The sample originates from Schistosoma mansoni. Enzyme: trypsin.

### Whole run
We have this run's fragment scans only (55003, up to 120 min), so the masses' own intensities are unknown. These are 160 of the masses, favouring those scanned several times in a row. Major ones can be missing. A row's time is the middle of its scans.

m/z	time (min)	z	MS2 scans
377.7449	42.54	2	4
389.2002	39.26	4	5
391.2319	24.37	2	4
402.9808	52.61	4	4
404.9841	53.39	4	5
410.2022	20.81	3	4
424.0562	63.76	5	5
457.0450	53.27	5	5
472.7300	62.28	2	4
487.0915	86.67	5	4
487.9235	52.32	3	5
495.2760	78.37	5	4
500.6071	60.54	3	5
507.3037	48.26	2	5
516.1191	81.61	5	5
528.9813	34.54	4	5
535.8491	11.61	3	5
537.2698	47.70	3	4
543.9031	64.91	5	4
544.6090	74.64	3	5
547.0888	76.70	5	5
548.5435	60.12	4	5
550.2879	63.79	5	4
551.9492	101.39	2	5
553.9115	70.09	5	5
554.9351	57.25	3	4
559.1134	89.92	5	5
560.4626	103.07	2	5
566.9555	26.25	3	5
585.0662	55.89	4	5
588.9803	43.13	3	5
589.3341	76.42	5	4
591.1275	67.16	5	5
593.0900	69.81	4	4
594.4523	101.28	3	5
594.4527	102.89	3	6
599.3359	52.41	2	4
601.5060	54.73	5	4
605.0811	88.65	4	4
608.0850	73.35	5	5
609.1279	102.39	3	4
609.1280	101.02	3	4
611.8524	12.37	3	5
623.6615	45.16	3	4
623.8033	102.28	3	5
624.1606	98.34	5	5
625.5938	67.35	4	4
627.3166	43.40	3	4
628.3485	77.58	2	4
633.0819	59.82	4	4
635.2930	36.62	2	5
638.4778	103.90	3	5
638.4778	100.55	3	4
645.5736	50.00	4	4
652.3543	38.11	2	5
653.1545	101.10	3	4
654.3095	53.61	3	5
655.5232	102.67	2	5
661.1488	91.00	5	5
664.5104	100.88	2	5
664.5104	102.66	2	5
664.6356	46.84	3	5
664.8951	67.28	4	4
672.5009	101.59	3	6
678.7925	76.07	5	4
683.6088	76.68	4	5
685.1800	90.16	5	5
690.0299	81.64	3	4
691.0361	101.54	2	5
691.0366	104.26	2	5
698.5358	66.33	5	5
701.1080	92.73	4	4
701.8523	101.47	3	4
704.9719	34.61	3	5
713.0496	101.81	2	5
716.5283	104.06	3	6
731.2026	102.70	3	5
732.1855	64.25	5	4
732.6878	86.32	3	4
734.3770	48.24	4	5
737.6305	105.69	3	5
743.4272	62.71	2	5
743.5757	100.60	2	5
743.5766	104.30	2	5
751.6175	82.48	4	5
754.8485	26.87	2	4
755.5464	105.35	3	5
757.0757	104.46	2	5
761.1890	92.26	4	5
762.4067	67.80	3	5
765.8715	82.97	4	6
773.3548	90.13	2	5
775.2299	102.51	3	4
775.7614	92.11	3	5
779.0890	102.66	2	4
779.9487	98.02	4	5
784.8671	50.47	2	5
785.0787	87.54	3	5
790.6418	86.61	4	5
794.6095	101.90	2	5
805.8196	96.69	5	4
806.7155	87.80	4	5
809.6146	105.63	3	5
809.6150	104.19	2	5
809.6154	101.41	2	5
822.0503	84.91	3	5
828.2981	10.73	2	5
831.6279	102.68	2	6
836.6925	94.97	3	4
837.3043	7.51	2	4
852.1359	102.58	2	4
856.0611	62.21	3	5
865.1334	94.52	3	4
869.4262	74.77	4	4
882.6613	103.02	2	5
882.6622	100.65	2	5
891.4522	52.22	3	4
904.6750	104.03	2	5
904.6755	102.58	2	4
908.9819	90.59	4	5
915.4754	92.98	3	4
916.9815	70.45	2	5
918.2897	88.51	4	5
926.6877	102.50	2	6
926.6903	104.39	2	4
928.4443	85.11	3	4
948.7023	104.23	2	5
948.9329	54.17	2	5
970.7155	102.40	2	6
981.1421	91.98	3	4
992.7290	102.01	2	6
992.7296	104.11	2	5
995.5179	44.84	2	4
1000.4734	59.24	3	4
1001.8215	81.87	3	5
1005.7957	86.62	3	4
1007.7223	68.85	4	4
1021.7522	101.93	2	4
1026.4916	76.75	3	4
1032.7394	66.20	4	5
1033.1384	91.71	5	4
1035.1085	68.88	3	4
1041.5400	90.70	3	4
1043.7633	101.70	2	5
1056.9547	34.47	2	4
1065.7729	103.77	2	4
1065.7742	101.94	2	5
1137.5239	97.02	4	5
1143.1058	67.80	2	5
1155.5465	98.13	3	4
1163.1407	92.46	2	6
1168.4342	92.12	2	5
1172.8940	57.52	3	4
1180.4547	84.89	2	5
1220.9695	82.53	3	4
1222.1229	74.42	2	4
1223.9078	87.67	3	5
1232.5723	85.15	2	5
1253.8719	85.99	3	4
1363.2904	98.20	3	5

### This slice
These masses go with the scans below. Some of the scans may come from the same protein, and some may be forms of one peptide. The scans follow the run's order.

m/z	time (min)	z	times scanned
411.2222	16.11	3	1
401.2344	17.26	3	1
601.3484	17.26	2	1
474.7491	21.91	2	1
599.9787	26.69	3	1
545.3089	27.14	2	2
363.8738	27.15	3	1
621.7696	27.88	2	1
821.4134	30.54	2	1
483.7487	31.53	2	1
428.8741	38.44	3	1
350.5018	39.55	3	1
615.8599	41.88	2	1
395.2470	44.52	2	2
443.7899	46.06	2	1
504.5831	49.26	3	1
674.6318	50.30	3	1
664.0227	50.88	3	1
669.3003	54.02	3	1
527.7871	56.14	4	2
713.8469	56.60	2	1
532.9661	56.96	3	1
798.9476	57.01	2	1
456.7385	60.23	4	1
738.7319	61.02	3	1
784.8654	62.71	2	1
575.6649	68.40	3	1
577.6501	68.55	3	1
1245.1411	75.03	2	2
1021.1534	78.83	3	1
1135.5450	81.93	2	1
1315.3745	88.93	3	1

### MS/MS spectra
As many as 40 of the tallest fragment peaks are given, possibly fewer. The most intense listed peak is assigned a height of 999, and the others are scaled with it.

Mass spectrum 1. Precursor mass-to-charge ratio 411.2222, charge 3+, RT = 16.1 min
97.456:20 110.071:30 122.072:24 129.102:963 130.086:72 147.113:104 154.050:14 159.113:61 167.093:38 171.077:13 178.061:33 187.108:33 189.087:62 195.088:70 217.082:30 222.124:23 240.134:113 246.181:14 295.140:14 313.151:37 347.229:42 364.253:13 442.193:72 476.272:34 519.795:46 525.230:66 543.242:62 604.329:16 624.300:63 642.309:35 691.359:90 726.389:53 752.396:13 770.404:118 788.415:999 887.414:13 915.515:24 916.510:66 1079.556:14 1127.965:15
Assigned peaks:
y1	147.113
y2	246.181
y3	347.229
y4	476.272
y5	604.329
y6	691.359
y7	788.415
y8	916.510
b2	187.108
y1-H2O	129.102
y1-NH3	130.086
y7-H2O	770.404
a2	159.113
internal-SE-CO	189.087
internal-SE	217.082
internal-PSQ-H2O	295.140
internal-PSQ	313.151
internal-PSQE	442.193
internal-PSQET	543.242
internal-PSQETV	642.309
Best match: VSEKPSQETVK
Match confidence: near certain, 99%

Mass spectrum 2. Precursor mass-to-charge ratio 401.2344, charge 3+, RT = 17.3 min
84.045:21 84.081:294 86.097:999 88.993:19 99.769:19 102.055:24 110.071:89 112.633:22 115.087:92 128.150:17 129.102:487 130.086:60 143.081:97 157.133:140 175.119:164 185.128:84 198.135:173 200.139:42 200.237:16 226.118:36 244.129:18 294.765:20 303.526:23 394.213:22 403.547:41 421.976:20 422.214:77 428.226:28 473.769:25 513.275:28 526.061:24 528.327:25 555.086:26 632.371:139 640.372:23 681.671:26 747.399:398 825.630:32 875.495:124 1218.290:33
Assigned peaks:
y1	175.119
y5	632.371
y6	747.399
y7	875.495
y8++	473.769
b2	185.128
y3-NH3++	200.139
a2	157.133
internal-AA-CO	115.087
internal-AA	143.081
internal-KD	244.129
Imm-E-H2O	84.045
Imm-K-NH3	84.081
Imm-L/I	86.097
Imm-E	102.055
Best match: IAAAKDESIKR
Match confidence: near certain, 99%

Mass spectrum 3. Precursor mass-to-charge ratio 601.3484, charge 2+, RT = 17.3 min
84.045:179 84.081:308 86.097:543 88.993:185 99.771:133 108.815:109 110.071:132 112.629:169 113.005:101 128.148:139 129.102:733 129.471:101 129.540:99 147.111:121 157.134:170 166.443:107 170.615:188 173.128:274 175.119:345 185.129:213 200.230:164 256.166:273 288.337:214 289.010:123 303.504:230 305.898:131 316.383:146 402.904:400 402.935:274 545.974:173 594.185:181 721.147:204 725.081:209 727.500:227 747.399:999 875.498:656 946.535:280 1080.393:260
Same neutral mass as scan 2, in a different charge state and at about the same time. Shared peaks include that scan's b2, y1, y6 and y7.
Assigned peaks:
y1	175.119
y6	747.399
y7	875.498
y8	946.535
b2	185.129
b3	256.166
a2	157.134
Imm-E-H2O	84.045
Imm-K-NH3	84.081
Imm-L/I	86.097
Best match: IAAAKDESIKR
Match confidence: near certain, 99%

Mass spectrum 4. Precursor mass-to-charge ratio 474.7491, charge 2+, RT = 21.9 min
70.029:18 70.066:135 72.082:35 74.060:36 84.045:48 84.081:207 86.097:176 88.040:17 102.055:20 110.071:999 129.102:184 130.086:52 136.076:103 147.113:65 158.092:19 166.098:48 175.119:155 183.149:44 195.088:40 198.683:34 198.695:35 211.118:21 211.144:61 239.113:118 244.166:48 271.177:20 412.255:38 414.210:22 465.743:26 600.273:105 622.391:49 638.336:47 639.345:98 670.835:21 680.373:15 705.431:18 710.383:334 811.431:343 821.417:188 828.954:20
Assigned peaks:
y1	175.119
y5	639.345
y6	710.383
y7	811.431
b2	239.113
y1-NH3	158.092
y2-NH3	271.177
a2	211.118
precursor-H2O++	465.743
Imm-T	74.060
Imm-L/I	86.097
Imm-H	110.071
Imm-Y	136.076
Best match: HTATSYLR
Match confidence: near certain, 99%

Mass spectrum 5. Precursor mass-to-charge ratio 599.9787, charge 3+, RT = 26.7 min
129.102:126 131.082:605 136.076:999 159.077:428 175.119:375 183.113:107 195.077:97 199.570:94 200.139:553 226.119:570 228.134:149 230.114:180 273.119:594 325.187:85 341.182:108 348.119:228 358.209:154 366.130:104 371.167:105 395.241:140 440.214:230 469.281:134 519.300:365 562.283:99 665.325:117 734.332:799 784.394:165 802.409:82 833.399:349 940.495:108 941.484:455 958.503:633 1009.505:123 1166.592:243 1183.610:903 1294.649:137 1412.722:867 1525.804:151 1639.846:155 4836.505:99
Assigned peaks:
y1	175.119
y4	519.300
y8	958.503
y10	1183.610
y12	1412.722
y13	1525.804
y14	1639.846
b2	159.077
b3	273.119
y8-H2O	940.495
y8-NH3	941.484
y10-NH3	1166.592
y11-NH3	1294.649
a2	131.082
internal-NI-CO	200.139
internal-QP	226.119
internal-NI	228.134
internal-TQ	230.114
internal-PQV	325.187
internal-PQVD	440.214
internal-PQPQVD	665.325
Best match: SANITQPQPQVDTSRR
Match confidence: very likely, 90%

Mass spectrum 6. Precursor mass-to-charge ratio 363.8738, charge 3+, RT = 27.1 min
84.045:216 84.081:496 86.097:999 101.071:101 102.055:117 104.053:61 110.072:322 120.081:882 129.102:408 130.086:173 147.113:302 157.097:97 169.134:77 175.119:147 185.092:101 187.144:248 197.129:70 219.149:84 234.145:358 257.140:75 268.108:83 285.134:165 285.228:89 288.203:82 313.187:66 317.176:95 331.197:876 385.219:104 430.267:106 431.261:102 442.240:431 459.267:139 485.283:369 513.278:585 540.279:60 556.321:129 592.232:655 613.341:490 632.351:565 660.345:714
Assigned peaks:
y1	147.113
y2	234.145
y3	331.197
y4	430.267
b3	385.219
b4	442.240
b5	513.278
b5++	257.140
b6	660.345
y1-H2O	129.102
y1-NH3	130.086
y3-H2O	313.187
y3-H2O++	157.097
b2-NH3++	120.081
a5	485.283
a6	632.351
internal-VP-CO	169.134
internal-PS	185.092
internal-VP	197.129
Imm-E-H2O	84.045
Imm-K-NH3	84.081
Imm-E	102.055
Best match: RVEGAFVPSK
Match confidence: near certain, 99%

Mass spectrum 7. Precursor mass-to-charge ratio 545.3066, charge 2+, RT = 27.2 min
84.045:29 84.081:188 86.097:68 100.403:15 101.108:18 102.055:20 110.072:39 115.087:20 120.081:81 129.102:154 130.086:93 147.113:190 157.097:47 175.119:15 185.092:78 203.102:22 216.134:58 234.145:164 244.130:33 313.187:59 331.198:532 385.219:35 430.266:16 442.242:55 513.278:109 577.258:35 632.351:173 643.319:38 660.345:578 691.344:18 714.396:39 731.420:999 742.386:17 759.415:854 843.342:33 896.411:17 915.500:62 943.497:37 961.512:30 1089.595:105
Same neutral mass as scan 6, in a different charge state and at about the same time. The peaks in common include scan 6's b3, b4, b5, b6, y1, y2, y3 and y4.
Assigned peaks:
y1	147.113
y2	234.145
y3	331.198
y4	430.266
b3	385.219
b4	442.242
b5	513.278
b6	660.345
b7	759.415
b9	943.497
y1-H2O	129.102
y1-NH3	130.086
y2-H2O	216.134
y3-H2O	313.187
y9-H2O	915.500
b6-NH3	643.319
b7-NH3	742.386
a6	632.351
a7	731.420
internal-PS-CO	157.097
internal-PS	185.092
Imm-E-H2O	84.045
Imm-K-NH3	84.081
Imm-K	101.108
Imm-E	102.055
Imm-F	120.081
Best match: RVEGAFVPSK
Match confidence: near certain, 99%

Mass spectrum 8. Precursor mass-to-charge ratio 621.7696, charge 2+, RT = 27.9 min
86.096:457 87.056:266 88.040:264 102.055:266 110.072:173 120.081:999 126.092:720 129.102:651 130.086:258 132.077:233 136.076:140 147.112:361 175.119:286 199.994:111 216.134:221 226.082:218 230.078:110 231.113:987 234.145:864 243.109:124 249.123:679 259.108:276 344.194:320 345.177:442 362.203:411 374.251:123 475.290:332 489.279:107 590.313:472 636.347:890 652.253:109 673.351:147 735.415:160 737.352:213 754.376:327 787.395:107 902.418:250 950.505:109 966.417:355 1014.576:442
Assigned peaks:
y1	147.112
y2	234.145
y3	362.203
y4	475.290
y5	590.313
y6	737.352
y8	966.417
y1-H2O	129.102
y1-NH3	130.086
y2-H2O	216.134
y3-H2O	344.194
y3-NH3	345.177
y6-CH4SO	673.351
y7-CH4SO	787.395
y8-CH4SO	902.418
b2-H2O	259.108
a1	102.055
a2	249.123
internal-DN	230.078
Imm-L/I	86.096
Imm-N	87.056
Imm-D	88.040
Imm-F	120.081
Best match: EFDNM(ox)DIQSK
Match confidence: near certain, 99%

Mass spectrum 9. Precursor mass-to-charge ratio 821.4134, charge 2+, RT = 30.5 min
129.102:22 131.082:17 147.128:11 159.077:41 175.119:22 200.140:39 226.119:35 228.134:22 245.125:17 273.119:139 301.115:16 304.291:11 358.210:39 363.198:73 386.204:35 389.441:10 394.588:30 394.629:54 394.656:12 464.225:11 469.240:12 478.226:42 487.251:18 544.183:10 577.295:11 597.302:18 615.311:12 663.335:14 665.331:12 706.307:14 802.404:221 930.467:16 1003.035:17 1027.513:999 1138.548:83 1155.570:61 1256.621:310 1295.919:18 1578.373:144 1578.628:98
Against scan 5, the neutral mass is about 156.10 Da lighter. Recurring here: that scan's b2, b3 and y1. Moved by the same mass: that scan's y4 to 363.198 (y3 here), y8 to 802.404 (y7 here), y10 to 1027.513 (y9 here), y12 to 1256.621 (y11 here).
Assigned peaks:
y1	175.119
y3	363.198
y4	478.226
y5	577.295
y7	802.404
y8	930.467
y9	1027.513
y10	1155.570
y11	1256.621
b2	159.077
b3	273.119
b4	386.204
b5	487.251
b6	615.311
y10-NH3	1138.548
b5-H2O	469.240
b6-H2O	597.302
a2	131.082
a3	245.125
a4	358.210
internal-NI-CO	200.140
internal-QP	226.119
internal-NI	228.134
Best match: SANITQPQPQVDTSR
Match confidence: near certain, 99%

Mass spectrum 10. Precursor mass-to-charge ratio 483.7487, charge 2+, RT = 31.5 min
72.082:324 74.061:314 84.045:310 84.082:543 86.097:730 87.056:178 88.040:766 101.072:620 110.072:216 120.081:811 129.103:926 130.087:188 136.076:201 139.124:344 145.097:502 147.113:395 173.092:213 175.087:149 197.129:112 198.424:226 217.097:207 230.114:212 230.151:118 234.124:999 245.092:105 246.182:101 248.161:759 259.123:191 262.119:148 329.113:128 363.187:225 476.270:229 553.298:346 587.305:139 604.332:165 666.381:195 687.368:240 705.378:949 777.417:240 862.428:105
Assigned peaks:
y1	147.113
y2	248.161
y3	363.187
y4	476.270
y5	604.332
y6	705.378
b2	262.119
y1-H2O	129.103
y1-NH3	130.087
y2-H2O	230.151
y5-NH3	587.305
y6-H2O	687.368
b2-NH3	245.092
a1	87.056
a2	234.124
internal-TQ	230.114
Imm-T	74.061
Imm-Q-NH3	84.045
Imm-K-NH3	84.082
Imm-L/I	86.097
Imm-D	88.040
Imm-Q	101.072
Imm-F	120.081
Best match: NFTQLDTK
Match confidence: near certain, 99%

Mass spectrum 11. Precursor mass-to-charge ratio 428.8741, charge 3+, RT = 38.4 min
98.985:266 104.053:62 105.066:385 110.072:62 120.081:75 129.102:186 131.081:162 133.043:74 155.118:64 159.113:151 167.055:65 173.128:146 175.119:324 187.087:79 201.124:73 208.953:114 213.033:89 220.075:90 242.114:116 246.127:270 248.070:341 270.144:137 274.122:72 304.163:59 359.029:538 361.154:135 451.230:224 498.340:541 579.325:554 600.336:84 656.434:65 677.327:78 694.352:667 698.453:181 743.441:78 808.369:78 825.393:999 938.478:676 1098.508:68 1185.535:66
Assigned peaks:
y1	175.119
y2	304.163
y3	451.230
y4	579.325
y5	694.352
y6	825.393
y7	938.478
y8	1098.508
y9	1185.535
y5-NH3	677.327
y6-NH3	808.369
a2	159.113
internal-SC(cam)-CO	220.075
internal-C(cam)L-CO	246.127
internal-SC(cam)	248.070
internal-C(cam)L	274.122
internal-SC(cam)L	361.154
Imm-M	104.053
Imm-F	120.081
Imm-C(cam)	133.043
Best match: VSC(cam)LMDKFER
Match confidence: near certain, 99%

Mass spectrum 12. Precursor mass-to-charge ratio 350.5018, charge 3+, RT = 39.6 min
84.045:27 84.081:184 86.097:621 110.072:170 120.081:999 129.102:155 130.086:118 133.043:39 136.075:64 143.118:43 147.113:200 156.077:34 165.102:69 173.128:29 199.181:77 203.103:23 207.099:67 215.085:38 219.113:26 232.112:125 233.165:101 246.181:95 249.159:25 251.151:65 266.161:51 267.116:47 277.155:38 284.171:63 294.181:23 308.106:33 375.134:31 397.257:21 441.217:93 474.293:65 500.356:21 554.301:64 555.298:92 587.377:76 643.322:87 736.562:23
Assigned peaks:
y1	147.113
y2	284.171
y3	397.257
y5	643.322
b2	308.106
y1-H2O	129.102
y1-NH3	130.086
y2-H2O	266.161
internal-LH	251.151
internal-C(cam)VD	375.134
Imm-K-NH3	84.081
Imm-L/I	86.097
Imm-H	110.072
Imm-F	120.081
Imm-C(cam)	133.043
Best match: FC(cam)VDMLHK
Match confidence: near certain, 99%

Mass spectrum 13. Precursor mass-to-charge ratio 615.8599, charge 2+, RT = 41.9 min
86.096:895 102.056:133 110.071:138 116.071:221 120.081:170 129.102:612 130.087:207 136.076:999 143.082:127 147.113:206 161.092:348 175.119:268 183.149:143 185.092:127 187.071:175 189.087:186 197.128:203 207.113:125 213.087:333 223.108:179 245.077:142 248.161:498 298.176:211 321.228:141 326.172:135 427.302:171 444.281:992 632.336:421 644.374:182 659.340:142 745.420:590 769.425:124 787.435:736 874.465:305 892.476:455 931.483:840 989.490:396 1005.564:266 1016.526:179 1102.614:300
Assigned peaks:
y1	147.113
y2	248.161
y4	444.281
y8	892.476
y9	1005.564
y10	1102.614
b7	787.435
y1-H2O	129.102
y1-NH3	130.087
y8-H2O	874.465
b3-H2O	321.228
b7-H2O	769.425
internal-DP-CO	185.092
internal-PV	197.128
internal-DP	213.087
internal-PLS	298.176
internal-PLSVFD	659.340
Imm-L/I	86.096
Imm-F	120.081
Best match: KPLSVFDPVTK
Match confidence: near certain, 99%

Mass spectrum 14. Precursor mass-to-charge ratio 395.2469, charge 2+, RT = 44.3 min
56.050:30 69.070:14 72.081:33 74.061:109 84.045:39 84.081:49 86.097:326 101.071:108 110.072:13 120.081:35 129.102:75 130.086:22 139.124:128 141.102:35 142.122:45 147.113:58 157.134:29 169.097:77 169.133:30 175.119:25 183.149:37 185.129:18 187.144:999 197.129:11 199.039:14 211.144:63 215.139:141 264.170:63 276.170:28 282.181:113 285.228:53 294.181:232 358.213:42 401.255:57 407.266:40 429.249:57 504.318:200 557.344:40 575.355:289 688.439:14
Assigned peaks:
y1	147.113
y2	294.181
y3	407.266
y4	504.318
y5	575.355
y6	688.439
b2	215.139
y1-H2O	129.102
y1-NH3	130.086
y2-H2O	276.170
b2-H2O	197.129
a1	74.061
a2	187.144
internal-AP-CO	141.102
internal-IA-CO	157.134
internal-AP	169.097
internal-PL-CO	183.149
internal-IA	185.129
internal-PL	211.144
internal-IAP	282.181
internal-PLF	358.213
internal-APLF	429.249
Imm-K-NH3	84.081
Imm-L/I	86.097
Imm-F	120.081
Best match: TIAPLFK
Match confidence: near certain, 99%

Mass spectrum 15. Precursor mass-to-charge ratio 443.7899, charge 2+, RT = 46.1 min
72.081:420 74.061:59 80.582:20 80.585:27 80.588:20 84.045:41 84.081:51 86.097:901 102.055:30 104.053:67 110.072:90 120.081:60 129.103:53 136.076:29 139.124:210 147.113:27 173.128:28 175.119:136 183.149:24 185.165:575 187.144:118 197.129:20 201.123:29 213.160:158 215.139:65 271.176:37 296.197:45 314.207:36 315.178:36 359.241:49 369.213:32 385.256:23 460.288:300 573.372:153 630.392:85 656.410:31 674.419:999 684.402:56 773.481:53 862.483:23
Assigned peaks:
y1	175.119
y3	359.241
y4	460.288
y5	573.372
y6	674.419
y7	773.481
b2	213.160
b3	314.207
y2-NH3	271.176
y6-H2O	656.410
b3-H2O	296.197
a2	185.165
internal-VT-CO	173.128
internal-TL-CO	187.144
internal-TL-H2O	197.129
internal-VT	201.123
internal-TL	215.139
Imm-V	72.081
Imm-T	74.061
Imm-L/I	86.097
Best match: LVTLTALR
Match confidence: near certain, 99%

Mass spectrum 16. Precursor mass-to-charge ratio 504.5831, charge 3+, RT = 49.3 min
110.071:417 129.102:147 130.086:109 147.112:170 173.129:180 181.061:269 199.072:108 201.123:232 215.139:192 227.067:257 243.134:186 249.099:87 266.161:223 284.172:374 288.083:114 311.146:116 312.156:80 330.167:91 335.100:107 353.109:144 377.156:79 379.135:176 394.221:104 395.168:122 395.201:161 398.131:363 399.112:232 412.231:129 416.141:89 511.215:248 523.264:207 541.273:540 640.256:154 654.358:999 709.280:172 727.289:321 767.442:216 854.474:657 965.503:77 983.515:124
Assigned peaks:
y1	147.112
y2	284.172
y3	412.231
y4	541.273
y5	654.358
y6	767.442
y7	854.474
y8	983.515
b4	416.141
y1-H2O	129.102
y1-NH3	130.086
y2-H2O	266.161
y3-H2O	394.221
y3-NH3	395.201
y4-H2O	523.264
y8-H2O	965.503
b2-NH3	227.067
b4-H2O	398.131
b4-NH3	399.112
b5-H2O	511.215
b6-H2O	640.256
b7-H2O	727.289
internal-SL-CO	173.129
internal-SL	201.123
internal-LE-CO	215.139
internal-LE	243.134
internal-DGD	288.083
internal-LES-H2O	312.156
internal-LES	330.167
internal-EQH-H2O	377.156
internal-EQH	395.168
Imm-H	110.071
Best match: QDGDLESLLEQHK
Match confidence: near certain, 99%

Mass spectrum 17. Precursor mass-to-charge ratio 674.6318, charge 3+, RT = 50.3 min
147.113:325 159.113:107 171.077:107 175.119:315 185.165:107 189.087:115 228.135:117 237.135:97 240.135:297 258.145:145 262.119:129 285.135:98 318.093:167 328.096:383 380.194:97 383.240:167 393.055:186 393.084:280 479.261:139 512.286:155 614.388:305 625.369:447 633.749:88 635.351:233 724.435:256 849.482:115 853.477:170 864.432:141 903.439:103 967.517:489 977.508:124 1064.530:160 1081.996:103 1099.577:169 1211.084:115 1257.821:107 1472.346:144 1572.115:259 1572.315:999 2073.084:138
Assigned peaks:
y1	147.113
y3	383.240
y4	512.286
y5	625.369
y6	724.435
y7	853.477
y8	967.517
a2	189.087
internal-SDD	318.093
internal-LEH	380.194
internal-VLEH	479.261
Best match: ESM(ox)TSDDLC(cam)NEVLEHVK
Match confidence: very likely, 90%

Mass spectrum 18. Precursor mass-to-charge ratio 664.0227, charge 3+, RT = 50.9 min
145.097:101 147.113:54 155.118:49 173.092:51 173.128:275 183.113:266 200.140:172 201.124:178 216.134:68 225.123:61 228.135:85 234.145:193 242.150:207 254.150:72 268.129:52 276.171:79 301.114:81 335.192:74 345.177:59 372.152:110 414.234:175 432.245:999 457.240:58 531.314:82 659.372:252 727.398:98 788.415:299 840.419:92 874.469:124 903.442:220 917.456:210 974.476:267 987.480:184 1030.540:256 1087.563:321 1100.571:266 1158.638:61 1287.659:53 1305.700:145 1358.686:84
Assigned peaks:
y1	147.113
y2	234.145
y3	335.192
y4	432.245
y5	531.314
y7	659.372
y8	788.415
y9	917.456
y10	1030.540
y11	1158.638
y12	1305.700
b2	201.124
b5	457.240
y2-H2O	216.134
y4-H2O	414.234
b2-H2O	183.113
b3-H2O	254.150
a2	173.128
internal-TA-CO	145.097
internal-TA	173.092
internal-GAV	228.135
internal-FK	276.171
internal-GQD	301.114
internal-AGQD	372.152
Best match: VTAGQDIFKIEEGAVPTSK
Match confidence: near certain, 99%

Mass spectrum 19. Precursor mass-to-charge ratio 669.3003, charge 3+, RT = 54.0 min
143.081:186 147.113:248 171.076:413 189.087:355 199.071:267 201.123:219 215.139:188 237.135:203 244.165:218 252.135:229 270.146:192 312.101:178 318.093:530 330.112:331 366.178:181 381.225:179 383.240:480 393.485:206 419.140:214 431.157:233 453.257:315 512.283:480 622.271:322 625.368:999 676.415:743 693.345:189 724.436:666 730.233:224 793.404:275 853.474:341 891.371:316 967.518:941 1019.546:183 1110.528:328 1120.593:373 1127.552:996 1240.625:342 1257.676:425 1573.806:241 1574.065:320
Relative to scan 17, this peptide measures about 15.99 Da lighter. Shared peaks include scan 17's y1, y3, y4, y5, y6, y7 and y8.
Assigned peaks:
y1	147.113
y3	383.240
y4	512.283
y5	625.368
y6	724.436
y7	853.474
y8	967.518
y9	1127.552
y10	1240.625
y9-NH3	1110.528
b2-H2O	199.071
b3-H2O	330.112
b4-H2O	431.157
a2	189.087
internal-HV	237.135
internal-SDD	318.093
internal-EHV	366.178
internal-TSDD	419.140
Best match: ESMTSDDLC(cam)NEVLEHVK
Match confidence: near certain, 99%

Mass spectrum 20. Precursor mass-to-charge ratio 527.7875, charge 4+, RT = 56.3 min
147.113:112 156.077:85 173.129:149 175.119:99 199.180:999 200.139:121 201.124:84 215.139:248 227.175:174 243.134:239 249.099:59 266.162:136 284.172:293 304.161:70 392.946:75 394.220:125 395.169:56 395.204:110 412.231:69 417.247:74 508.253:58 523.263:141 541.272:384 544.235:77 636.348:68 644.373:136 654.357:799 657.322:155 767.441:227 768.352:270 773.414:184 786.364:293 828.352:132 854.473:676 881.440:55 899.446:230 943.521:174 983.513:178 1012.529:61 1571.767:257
Against scan 16, the neutral mass is about 596.39 Da heavier. Shared peaks include that scan's y1, y2, y3, y4, y5, y6, y7 and y8. Shifted by that mass: that scan's b4 to 1012.529 (b9 here).
Assigned peaks:
y1	147.113
y2	284.172
y3	412.231
y4	541.272
y5	654.357
y6	767.441
y7	854.473
y8	983.513
b2	227.175
b9	1012.529
y2-H2O	266.162
y3-H2O	394.220
y3-NH3	395.204
y4-H2O	523.263
y5-H2O	636.348
a2	199.180
internal-SL-CO	173.129
internal-SL	201.124
internal-IE-CO	215.139
internal-IE	243.134
internal-EQH	395.169
internal-LEQH	508.253
Best match: LIELKQDGDLESLLEQHK
Match confidence: near certain, 99%

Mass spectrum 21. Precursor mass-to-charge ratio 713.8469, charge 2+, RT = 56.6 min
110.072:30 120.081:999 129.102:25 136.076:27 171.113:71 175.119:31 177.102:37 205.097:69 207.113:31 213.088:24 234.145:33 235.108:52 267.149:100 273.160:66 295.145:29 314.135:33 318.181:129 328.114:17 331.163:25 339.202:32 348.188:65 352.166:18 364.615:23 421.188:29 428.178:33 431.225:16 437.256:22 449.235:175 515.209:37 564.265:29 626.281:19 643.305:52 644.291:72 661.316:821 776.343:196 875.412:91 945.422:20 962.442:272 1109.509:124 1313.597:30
Assigned peaks:
y2	234.145
y3	348.188
y4	449.235
y5	564.265
y6	661.316
y6++	331.163
y7	776.343
y8	875.412
y9	962.442
y10	1109.509
y12	1313.597
b2	171.113
b3	318.181
y1-H2O	129.102
y4-H2O	431.225
y6-H2O	643.305
y6-NH3	644.291
y9-NH3	945.422
internal-GF-CO	177.102
internal-GF	205.097
internal-FS-CO	207.113
internal-DP	213.088
internal-FS	235.108
internal-FF-CO	267.149
internal-FF	295.145
internal-PDT	314.135
internal-DPD	328.114
internal-GFF	352.166
internal-PDTN	428.178
internal-PDTNS	515.209
Imm-F	120.081
Best match: IGFFSVDPDTNSK
Match confidence: near certain, 99%

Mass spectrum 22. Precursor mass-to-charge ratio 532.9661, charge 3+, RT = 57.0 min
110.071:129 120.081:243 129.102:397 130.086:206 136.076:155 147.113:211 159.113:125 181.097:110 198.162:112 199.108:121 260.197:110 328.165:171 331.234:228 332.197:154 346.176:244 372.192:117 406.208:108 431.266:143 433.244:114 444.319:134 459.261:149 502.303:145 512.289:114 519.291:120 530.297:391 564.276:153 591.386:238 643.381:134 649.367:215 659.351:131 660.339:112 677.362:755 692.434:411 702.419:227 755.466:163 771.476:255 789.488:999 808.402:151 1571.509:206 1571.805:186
Assigned peaks:
y1	147.113
y2	260.197
y3	331.234
y4	444.319
y5	591.386
y6	692.434
y7	789.488
b3	406.208
b4	519.291
b6	677.362
b7	808.402
y1-H2O	129.102
y1-NH3	130.086
y7-H2O	771.476
b6-H2O	659.351
b6-NH3	660.339
a6	649.367
internal-PT-H2O	181.097
internal-PT	199.108
internal-PTF-H2O	328.165
internal-FIA	332.197
internal-PTF	346.176
internal-TFIA	433.244
internal-PTFI	459.261
internal-PTFIA	530.297
internal-PTFIAI	643.381
Imm-F	120.081
Imm-Y	136.076
Best match: KYNISAMPTFIAIK
Match confidence: near certain, 99%

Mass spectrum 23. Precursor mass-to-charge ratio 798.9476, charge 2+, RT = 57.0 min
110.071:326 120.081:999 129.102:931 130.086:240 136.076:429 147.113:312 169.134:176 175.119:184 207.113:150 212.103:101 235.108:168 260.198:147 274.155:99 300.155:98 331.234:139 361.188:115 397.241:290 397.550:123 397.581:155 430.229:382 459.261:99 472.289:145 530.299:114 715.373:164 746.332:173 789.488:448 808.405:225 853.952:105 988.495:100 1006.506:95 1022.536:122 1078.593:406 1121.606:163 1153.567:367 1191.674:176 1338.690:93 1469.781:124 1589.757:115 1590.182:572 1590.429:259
Same neutral mass as scan 22, at another charge and at about the same time. Shared peaks include that scan's b7, y1, y2, y3 and y7.
Assigned peaks:
y1	147.113
y2	260.198
y3	331.234
y7	789.488
y10	1078.593
y11	1191.674
b7	808.405
b9	1006.506
b10	1153.567
y1-H2O	129.102
y1-NH3	130.086
b2-H2O	274.155
b9-H2O	988.495
internal-PTFI	459.261
internal-PTFIA	530.299
Imm-F	120.081
Imm-Y	136.076
Best match: KYNISAMPTFIAIK
Match confidence: near certain, 99%

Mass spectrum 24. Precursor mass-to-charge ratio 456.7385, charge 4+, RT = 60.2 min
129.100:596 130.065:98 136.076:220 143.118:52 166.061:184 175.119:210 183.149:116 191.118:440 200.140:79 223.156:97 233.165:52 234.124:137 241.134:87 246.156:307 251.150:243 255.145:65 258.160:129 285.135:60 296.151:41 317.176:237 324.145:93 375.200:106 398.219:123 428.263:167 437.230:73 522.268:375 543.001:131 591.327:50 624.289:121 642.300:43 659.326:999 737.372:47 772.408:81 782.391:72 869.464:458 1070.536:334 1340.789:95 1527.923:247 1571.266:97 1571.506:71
Assigned peaks:
y1	175.119
y2	246.156
y3	375.200
y4	522.268
y5	659.326
y6	772.408
y7	869.464
y9	1070.536
y5-NH3	642.300
a2	191.118
internal-IH-CO	223.156
internal-IH	251.150
internal-HF	285.135
internal-HW-CO	296.151
internal-HW	324.145
internal-FIH	398.219
internal-IHW	437.230
Best match: AFIHWVSNPLHFEAR
Match confidence: near certain, 99%

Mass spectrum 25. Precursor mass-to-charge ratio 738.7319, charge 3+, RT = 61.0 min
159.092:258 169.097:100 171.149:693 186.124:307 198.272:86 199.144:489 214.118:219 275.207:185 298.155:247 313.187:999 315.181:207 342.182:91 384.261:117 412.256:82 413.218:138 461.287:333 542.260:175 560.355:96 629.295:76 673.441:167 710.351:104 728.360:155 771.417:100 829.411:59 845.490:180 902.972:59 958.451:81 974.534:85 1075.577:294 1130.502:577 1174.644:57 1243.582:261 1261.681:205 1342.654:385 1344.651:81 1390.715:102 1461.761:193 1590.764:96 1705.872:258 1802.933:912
Assigned peaks:
y2	275.207
y3	461.287
y4	560.355
y5	673.441
y7	845.490
y8	974.534
y9	1075.577
y10	1174.644
y11	1261.681
y12	1390.715
y13	1461.761
y15	1705.872
y16	1802.933
b2	199.144
b3	313.187
b4	412.256
a2	171.149
a4	384.261
internal-VN-CO	186.124
internal-VN	214.118
internal-WK	315.181
internal-PPF	342.182
internal-PPFA	413.218
internal-PPFAE	542.260
internal-PPFAES	629.295
Imm-W	159.092
Best match: VVNVPPFAESVTEGDIVWKK
Match confidence: near certain, 99%

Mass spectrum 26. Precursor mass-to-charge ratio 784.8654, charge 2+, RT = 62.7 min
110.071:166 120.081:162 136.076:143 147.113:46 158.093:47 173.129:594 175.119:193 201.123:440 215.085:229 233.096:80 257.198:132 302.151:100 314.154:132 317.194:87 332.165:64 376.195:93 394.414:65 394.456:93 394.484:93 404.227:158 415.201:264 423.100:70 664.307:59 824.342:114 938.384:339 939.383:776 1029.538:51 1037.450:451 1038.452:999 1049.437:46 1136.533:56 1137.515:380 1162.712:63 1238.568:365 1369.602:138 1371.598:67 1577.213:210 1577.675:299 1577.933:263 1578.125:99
Assigned peaks:
y1	175.119
y3	317.194
y4	404.227
y6	664.307
y7	824.342
y8	938.384
y9	1037.450
y10	1136.533
b2	201.123
b3	332.165
y1-NH3	158.093
b3-H2O	314.154
b4-H2O	415.201
a2	173.129
Best match: SIMTVVNC(cam)MESAAR
Match confidence: near certain, 99%

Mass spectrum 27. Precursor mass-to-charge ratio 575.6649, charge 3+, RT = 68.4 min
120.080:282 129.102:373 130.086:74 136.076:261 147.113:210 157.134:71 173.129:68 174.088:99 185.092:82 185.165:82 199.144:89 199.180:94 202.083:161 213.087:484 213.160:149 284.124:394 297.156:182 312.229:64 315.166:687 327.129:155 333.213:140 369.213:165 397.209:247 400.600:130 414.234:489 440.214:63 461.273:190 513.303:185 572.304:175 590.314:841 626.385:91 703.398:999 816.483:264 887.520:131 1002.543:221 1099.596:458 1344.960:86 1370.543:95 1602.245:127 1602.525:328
Assigned peaks:
y1	147.113
y3	333.213
y4	461.273
y5	590.314
y6	703.398
y7	816.483
y8	887.520
y9	1002.543
y10	1099.596
b2	202.083
b3	315.166
b4	414.234
b5	513.303
b6	626.385
y1-H2O	129.102
y1-NH3	130.086
y5-H2O	572.304
b3-H2O	297.156
b4-NH3	397.209
a2	174.088
internal-PD-CO	185.092
internal-LV-CO	185.165
internal-VV	199.144
internal-PD	213.087
internal-LV	213.160
internal-PDA	284.124
internal-LVV	312.229
Best match: NSLVVIPDALIEQSVK
Match confidence: near certain, 99%

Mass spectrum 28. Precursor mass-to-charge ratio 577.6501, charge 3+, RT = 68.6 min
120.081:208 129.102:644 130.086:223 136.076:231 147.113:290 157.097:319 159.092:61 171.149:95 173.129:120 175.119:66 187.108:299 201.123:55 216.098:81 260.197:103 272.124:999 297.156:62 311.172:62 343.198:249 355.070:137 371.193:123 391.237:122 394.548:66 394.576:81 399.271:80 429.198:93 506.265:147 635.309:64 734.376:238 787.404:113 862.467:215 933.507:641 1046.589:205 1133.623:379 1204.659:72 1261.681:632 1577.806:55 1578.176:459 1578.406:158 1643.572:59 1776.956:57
Assigned peaks:
y1	147.113
y2	260.197
y3	391.237
y4	506.265
y5	635.309
y6	734.376
y7	862.467
y8	933.507
y9	1046.589
y10	1133.623
y11	1204.659
y12	1261.681
b2	157.097
b3	272.124
b4	371.193
y1-NH3	130.086
a2	129.102
a4	343.198
internal-SI-CO	173.129
internal-SI	201.123
internal-GAS	216.098
Best match: VGDVVGASIAKVEDMIK
Match confidence: near certain, 99%

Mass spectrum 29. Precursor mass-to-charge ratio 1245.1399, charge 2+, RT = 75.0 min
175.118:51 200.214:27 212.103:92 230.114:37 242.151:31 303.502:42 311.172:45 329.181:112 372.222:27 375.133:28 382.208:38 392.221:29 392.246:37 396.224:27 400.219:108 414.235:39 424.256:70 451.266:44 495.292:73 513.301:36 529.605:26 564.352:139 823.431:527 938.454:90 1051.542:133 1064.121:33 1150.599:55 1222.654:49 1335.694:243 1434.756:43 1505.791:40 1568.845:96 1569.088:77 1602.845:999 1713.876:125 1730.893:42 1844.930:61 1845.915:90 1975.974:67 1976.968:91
Assigned peaks:
y1	175.118
y3	451.266
y4	564.352
y7	823.431
y8	938.454
y9	1051.542
y10	1150.599
y12	1335.694
y13	1434.756
y14	1505.791
y15	1602.845
y16	1730.893
y17	1845.915
y18	1976.968
b3	230.114
b4	329.181
b5	400.219
b6	513.301
y16-NH3	1713.876
b3-H2O	212.103
b4-H2O	311.172
b5-H2O	382.208
b6-H2O	495.292
a5	372.222
internal-AVA	242.151
internal-MDQ	375.133
internal-QPAV	396.224
Best match: ASAVALMDQPAVNAVIDGSDIIYR
Match confidence: near certain, 99%

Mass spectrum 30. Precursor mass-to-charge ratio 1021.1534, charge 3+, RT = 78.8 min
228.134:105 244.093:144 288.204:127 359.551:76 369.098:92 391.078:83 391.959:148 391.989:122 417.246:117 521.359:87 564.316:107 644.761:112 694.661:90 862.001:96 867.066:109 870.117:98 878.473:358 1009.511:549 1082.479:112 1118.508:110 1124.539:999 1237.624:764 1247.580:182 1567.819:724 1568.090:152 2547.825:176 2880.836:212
Assigned peaks:
y2	288.204
y3	417.246
y4	564.316
y7	878.473
y8	1009.511
y9	1124.539
y10	1237.624
internal-NL	228.134
internal-NE	244.093
Best match: LKDAQNTC(cam)AMLSTFNEIDMSNLFELR
Match confidence: very likely, 90%

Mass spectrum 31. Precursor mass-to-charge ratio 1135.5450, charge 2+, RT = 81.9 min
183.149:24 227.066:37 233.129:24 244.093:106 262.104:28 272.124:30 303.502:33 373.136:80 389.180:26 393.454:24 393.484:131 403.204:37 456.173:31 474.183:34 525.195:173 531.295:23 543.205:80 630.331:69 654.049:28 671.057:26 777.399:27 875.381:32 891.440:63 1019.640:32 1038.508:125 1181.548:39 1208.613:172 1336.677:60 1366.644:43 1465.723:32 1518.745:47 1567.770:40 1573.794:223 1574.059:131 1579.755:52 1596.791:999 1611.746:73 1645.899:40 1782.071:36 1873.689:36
Assigned peaks:
y3	403.204
y5	630.331
y6	777.399
y7	891.440
y8	1038.508
y10	1208.613
y11	1336.677
y13	1596.791
b3	373.136
b4	474.183
y13-NH3	1579.755
b2-H2O	227.066
b4-H2O	456.173
b5-H2O	543.205
internal-DQ	244.093
internal-PYQ	389.180
Best match: (ac)-SDQTSLPYQGIFNFNINNR
Match confidence: near certain, 99%

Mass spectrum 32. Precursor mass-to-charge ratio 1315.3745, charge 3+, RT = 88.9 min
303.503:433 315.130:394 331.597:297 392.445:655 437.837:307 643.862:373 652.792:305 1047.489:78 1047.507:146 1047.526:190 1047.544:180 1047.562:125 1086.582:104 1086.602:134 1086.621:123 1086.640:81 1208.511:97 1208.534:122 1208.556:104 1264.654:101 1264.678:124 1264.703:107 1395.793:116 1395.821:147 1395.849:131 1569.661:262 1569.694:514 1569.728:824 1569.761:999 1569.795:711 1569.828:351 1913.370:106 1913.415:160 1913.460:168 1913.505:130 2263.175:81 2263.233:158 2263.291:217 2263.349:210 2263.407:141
Assigned peaks: no ion series assigned
Best match: no reliable match

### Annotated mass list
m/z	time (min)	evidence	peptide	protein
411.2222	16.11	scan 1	VSEKPSQETVK	Dihydrolipoyllysine-residue succinyltransferase component of 2-oxoglutarate dehydrogenase complex, mitochondrial (A0A3Q0KJW2)
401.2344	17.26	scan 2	IAAAKDESIKR	MIF4G domain-containing protein (G4VTK4)
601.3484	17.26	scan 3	IAAAKDESIKR	MIF4G domain-containing protein (G4VTK4)
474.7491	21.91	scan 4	HTATSYLR	Vacuolar assembly/sorting protein D1D2-like protein (Q15EU1)
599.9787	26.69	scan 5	SANITQPQPQVDTSRR	MIF4G domain-containing protein (G4VTK4)
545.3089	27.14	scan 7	RVEGAFVPSK	MIF4G domain-containing protein (G4VTK4)
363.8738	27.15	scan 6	RVEGAFVPSK	MIF4G domain-containing protein (G4VTK4)
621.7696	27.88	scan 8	EFDNM(ox)DIQSK	Vacuolar assembly/sorting protein D1D2-like protein (Q15EU1)
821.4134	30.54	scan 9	SANITQPQPQVDTSR	MIF4G domain-containing protein (G4VTK4)
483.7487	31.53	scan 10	NFTQLDTK	MIF4G domain-containing protein (G4VTK4)
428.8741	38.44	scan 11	VSC(cam)LMDKFER	Vacuolar assembly/sorting protein D1D2-like protein (Q15EU1)
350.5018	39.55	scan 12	FC(cam)VDMLHK	MIF4G domain-containing protein (G4VTK4)
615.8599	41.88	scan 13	KPLSVFDPVTK	MIF4G domain-containing protein (G4VTK4)
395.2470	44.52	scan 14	TIAPLFK	Thioredoxin (Q8T9N5)
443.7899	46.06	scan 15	LVTLTALR	glutamine--tRNA ligase (A0A5K4FFE7)
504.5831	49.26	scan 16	QDGDLESLLEQHK	Thioredoxin (Q8T9N5)
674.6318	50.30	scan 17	ESM(ox)TSDDLC(cam)NEVLEHVK	MIF4G domain-containing protein (G4VTK4)
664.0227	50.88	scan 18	VTAGQDIFKIEEGAVPTSK	Dihydrolipoyllysine-residue succinyltransferase component of 2-oxoglutarate dehydrogenase complex, mitochondrial (A0A3Q0KJW2)
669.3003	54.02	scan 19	ESMTSDDLC(cam)NEVLEHVK	MIF4G domain-containing protein (G4VTK4)
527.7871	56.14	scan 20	LIELKQDGDLESLLEQHK	Thioredoxin (Q8T9N5)
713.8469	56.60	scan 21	IGFFSVDPDTNSK	glutamine--tRNA ligase (A0A5K4FFE7)
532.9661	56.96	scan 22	KYNISAMPTFIAIK	Thioredoxin (Q8T9N5)
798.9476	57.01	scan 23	KYNISAMPTFIAIK	Thioredoxin (Q8T9N5)
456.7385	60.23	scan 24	AFIHWVSNPLHFEAR	glutamine--tRNA ligase (A0A5K4FFE7)
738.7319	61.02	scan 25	VVNVPPFAESVTEGDIVWKK	Dihydrolipoyllysine-residue succinyltransferase component of 2-oxoglutarate dehydrogenase complex, mitochondrial (A0A3Q0KJW2)
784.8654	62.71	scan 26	SIMTVVNC(cam)MESAAR	Vacuolar assembly/sorting protein D1D2-like protein (Q15EU1)
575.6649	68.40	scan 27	NSLVVIPDALIEQSVK	glutamine--tRNA ligase (A0A5K4FFE7)
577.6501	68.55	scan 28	VGDVVGASIAKVEDMIK	Thioredoxin (Q8T9N5)
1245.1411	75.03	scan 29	ASAVALMDQPAVNAVIDGSDIIYR	Dihydrolipoyllysine-residue succinyltransferase component of 2-oxoglutarate dehydrogenase complex, mitochondrial (A0A3Q0KJW2)
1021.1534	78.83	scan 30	LKDAQNTC(cam)AMLSTFNEIDMSNLFELR	Dihydrolipoyllysine-residue succinyltransferase component of 2-oxoglutarate dehydrogenase complex, mitochondrial (A0A3Q0KJW2)
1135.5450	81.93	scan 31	(ac)-SDQTSLPYQGIFNFNINNR	MIF4G domain-containing protein (G4VTK4)
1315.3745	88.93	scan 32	unknown	-

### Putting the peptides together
- Scans 1, 18, 25, 29 and 30: 5 peptides of Dihydrolipoyllysine-residue succinyltransferase component of 2-oxoglutarate dehydrogenase complex, mitochondrial (A0A3Q0KJW2). These scans cover residues 60-79, 122-151, 211-236 and 260-283 of its 424 residues.
- Scans 2, 3, 5, 6, 7, 9, 10, 12, 13, 17, 19 and 31: 9 peptides of MIF4G domain-containing protein (G4VTK4). These scans cover residues 2-20, 134-144, 212-228, 314-323, 443-453, 566-581, 590-597 and 747-754 of its 1013 residues.
- Scans 4, 8, 11 and 26: 4 peptides of Vacuolar assembly/sorting protein D1D2-like protein (Q15EU1). These scans cover residues 57-64, 88-101 and 108-127 of its 196 residues.
- Scans 14, 16, 20, 22, 23 and 28: 5 peptides of Thioredoxin (Q8T9N5). These scans cover residues 4-21, 39-45, 69-82 and 87-103 of its 106 residues.
- Scans 15, 21, 24 and 27: 4 peptides of glutamine--tRNA ligase (A0A5K4FFE7). These scans cover residues 301-308, 465-479, 504-519 and 532-544 of its 562 residues.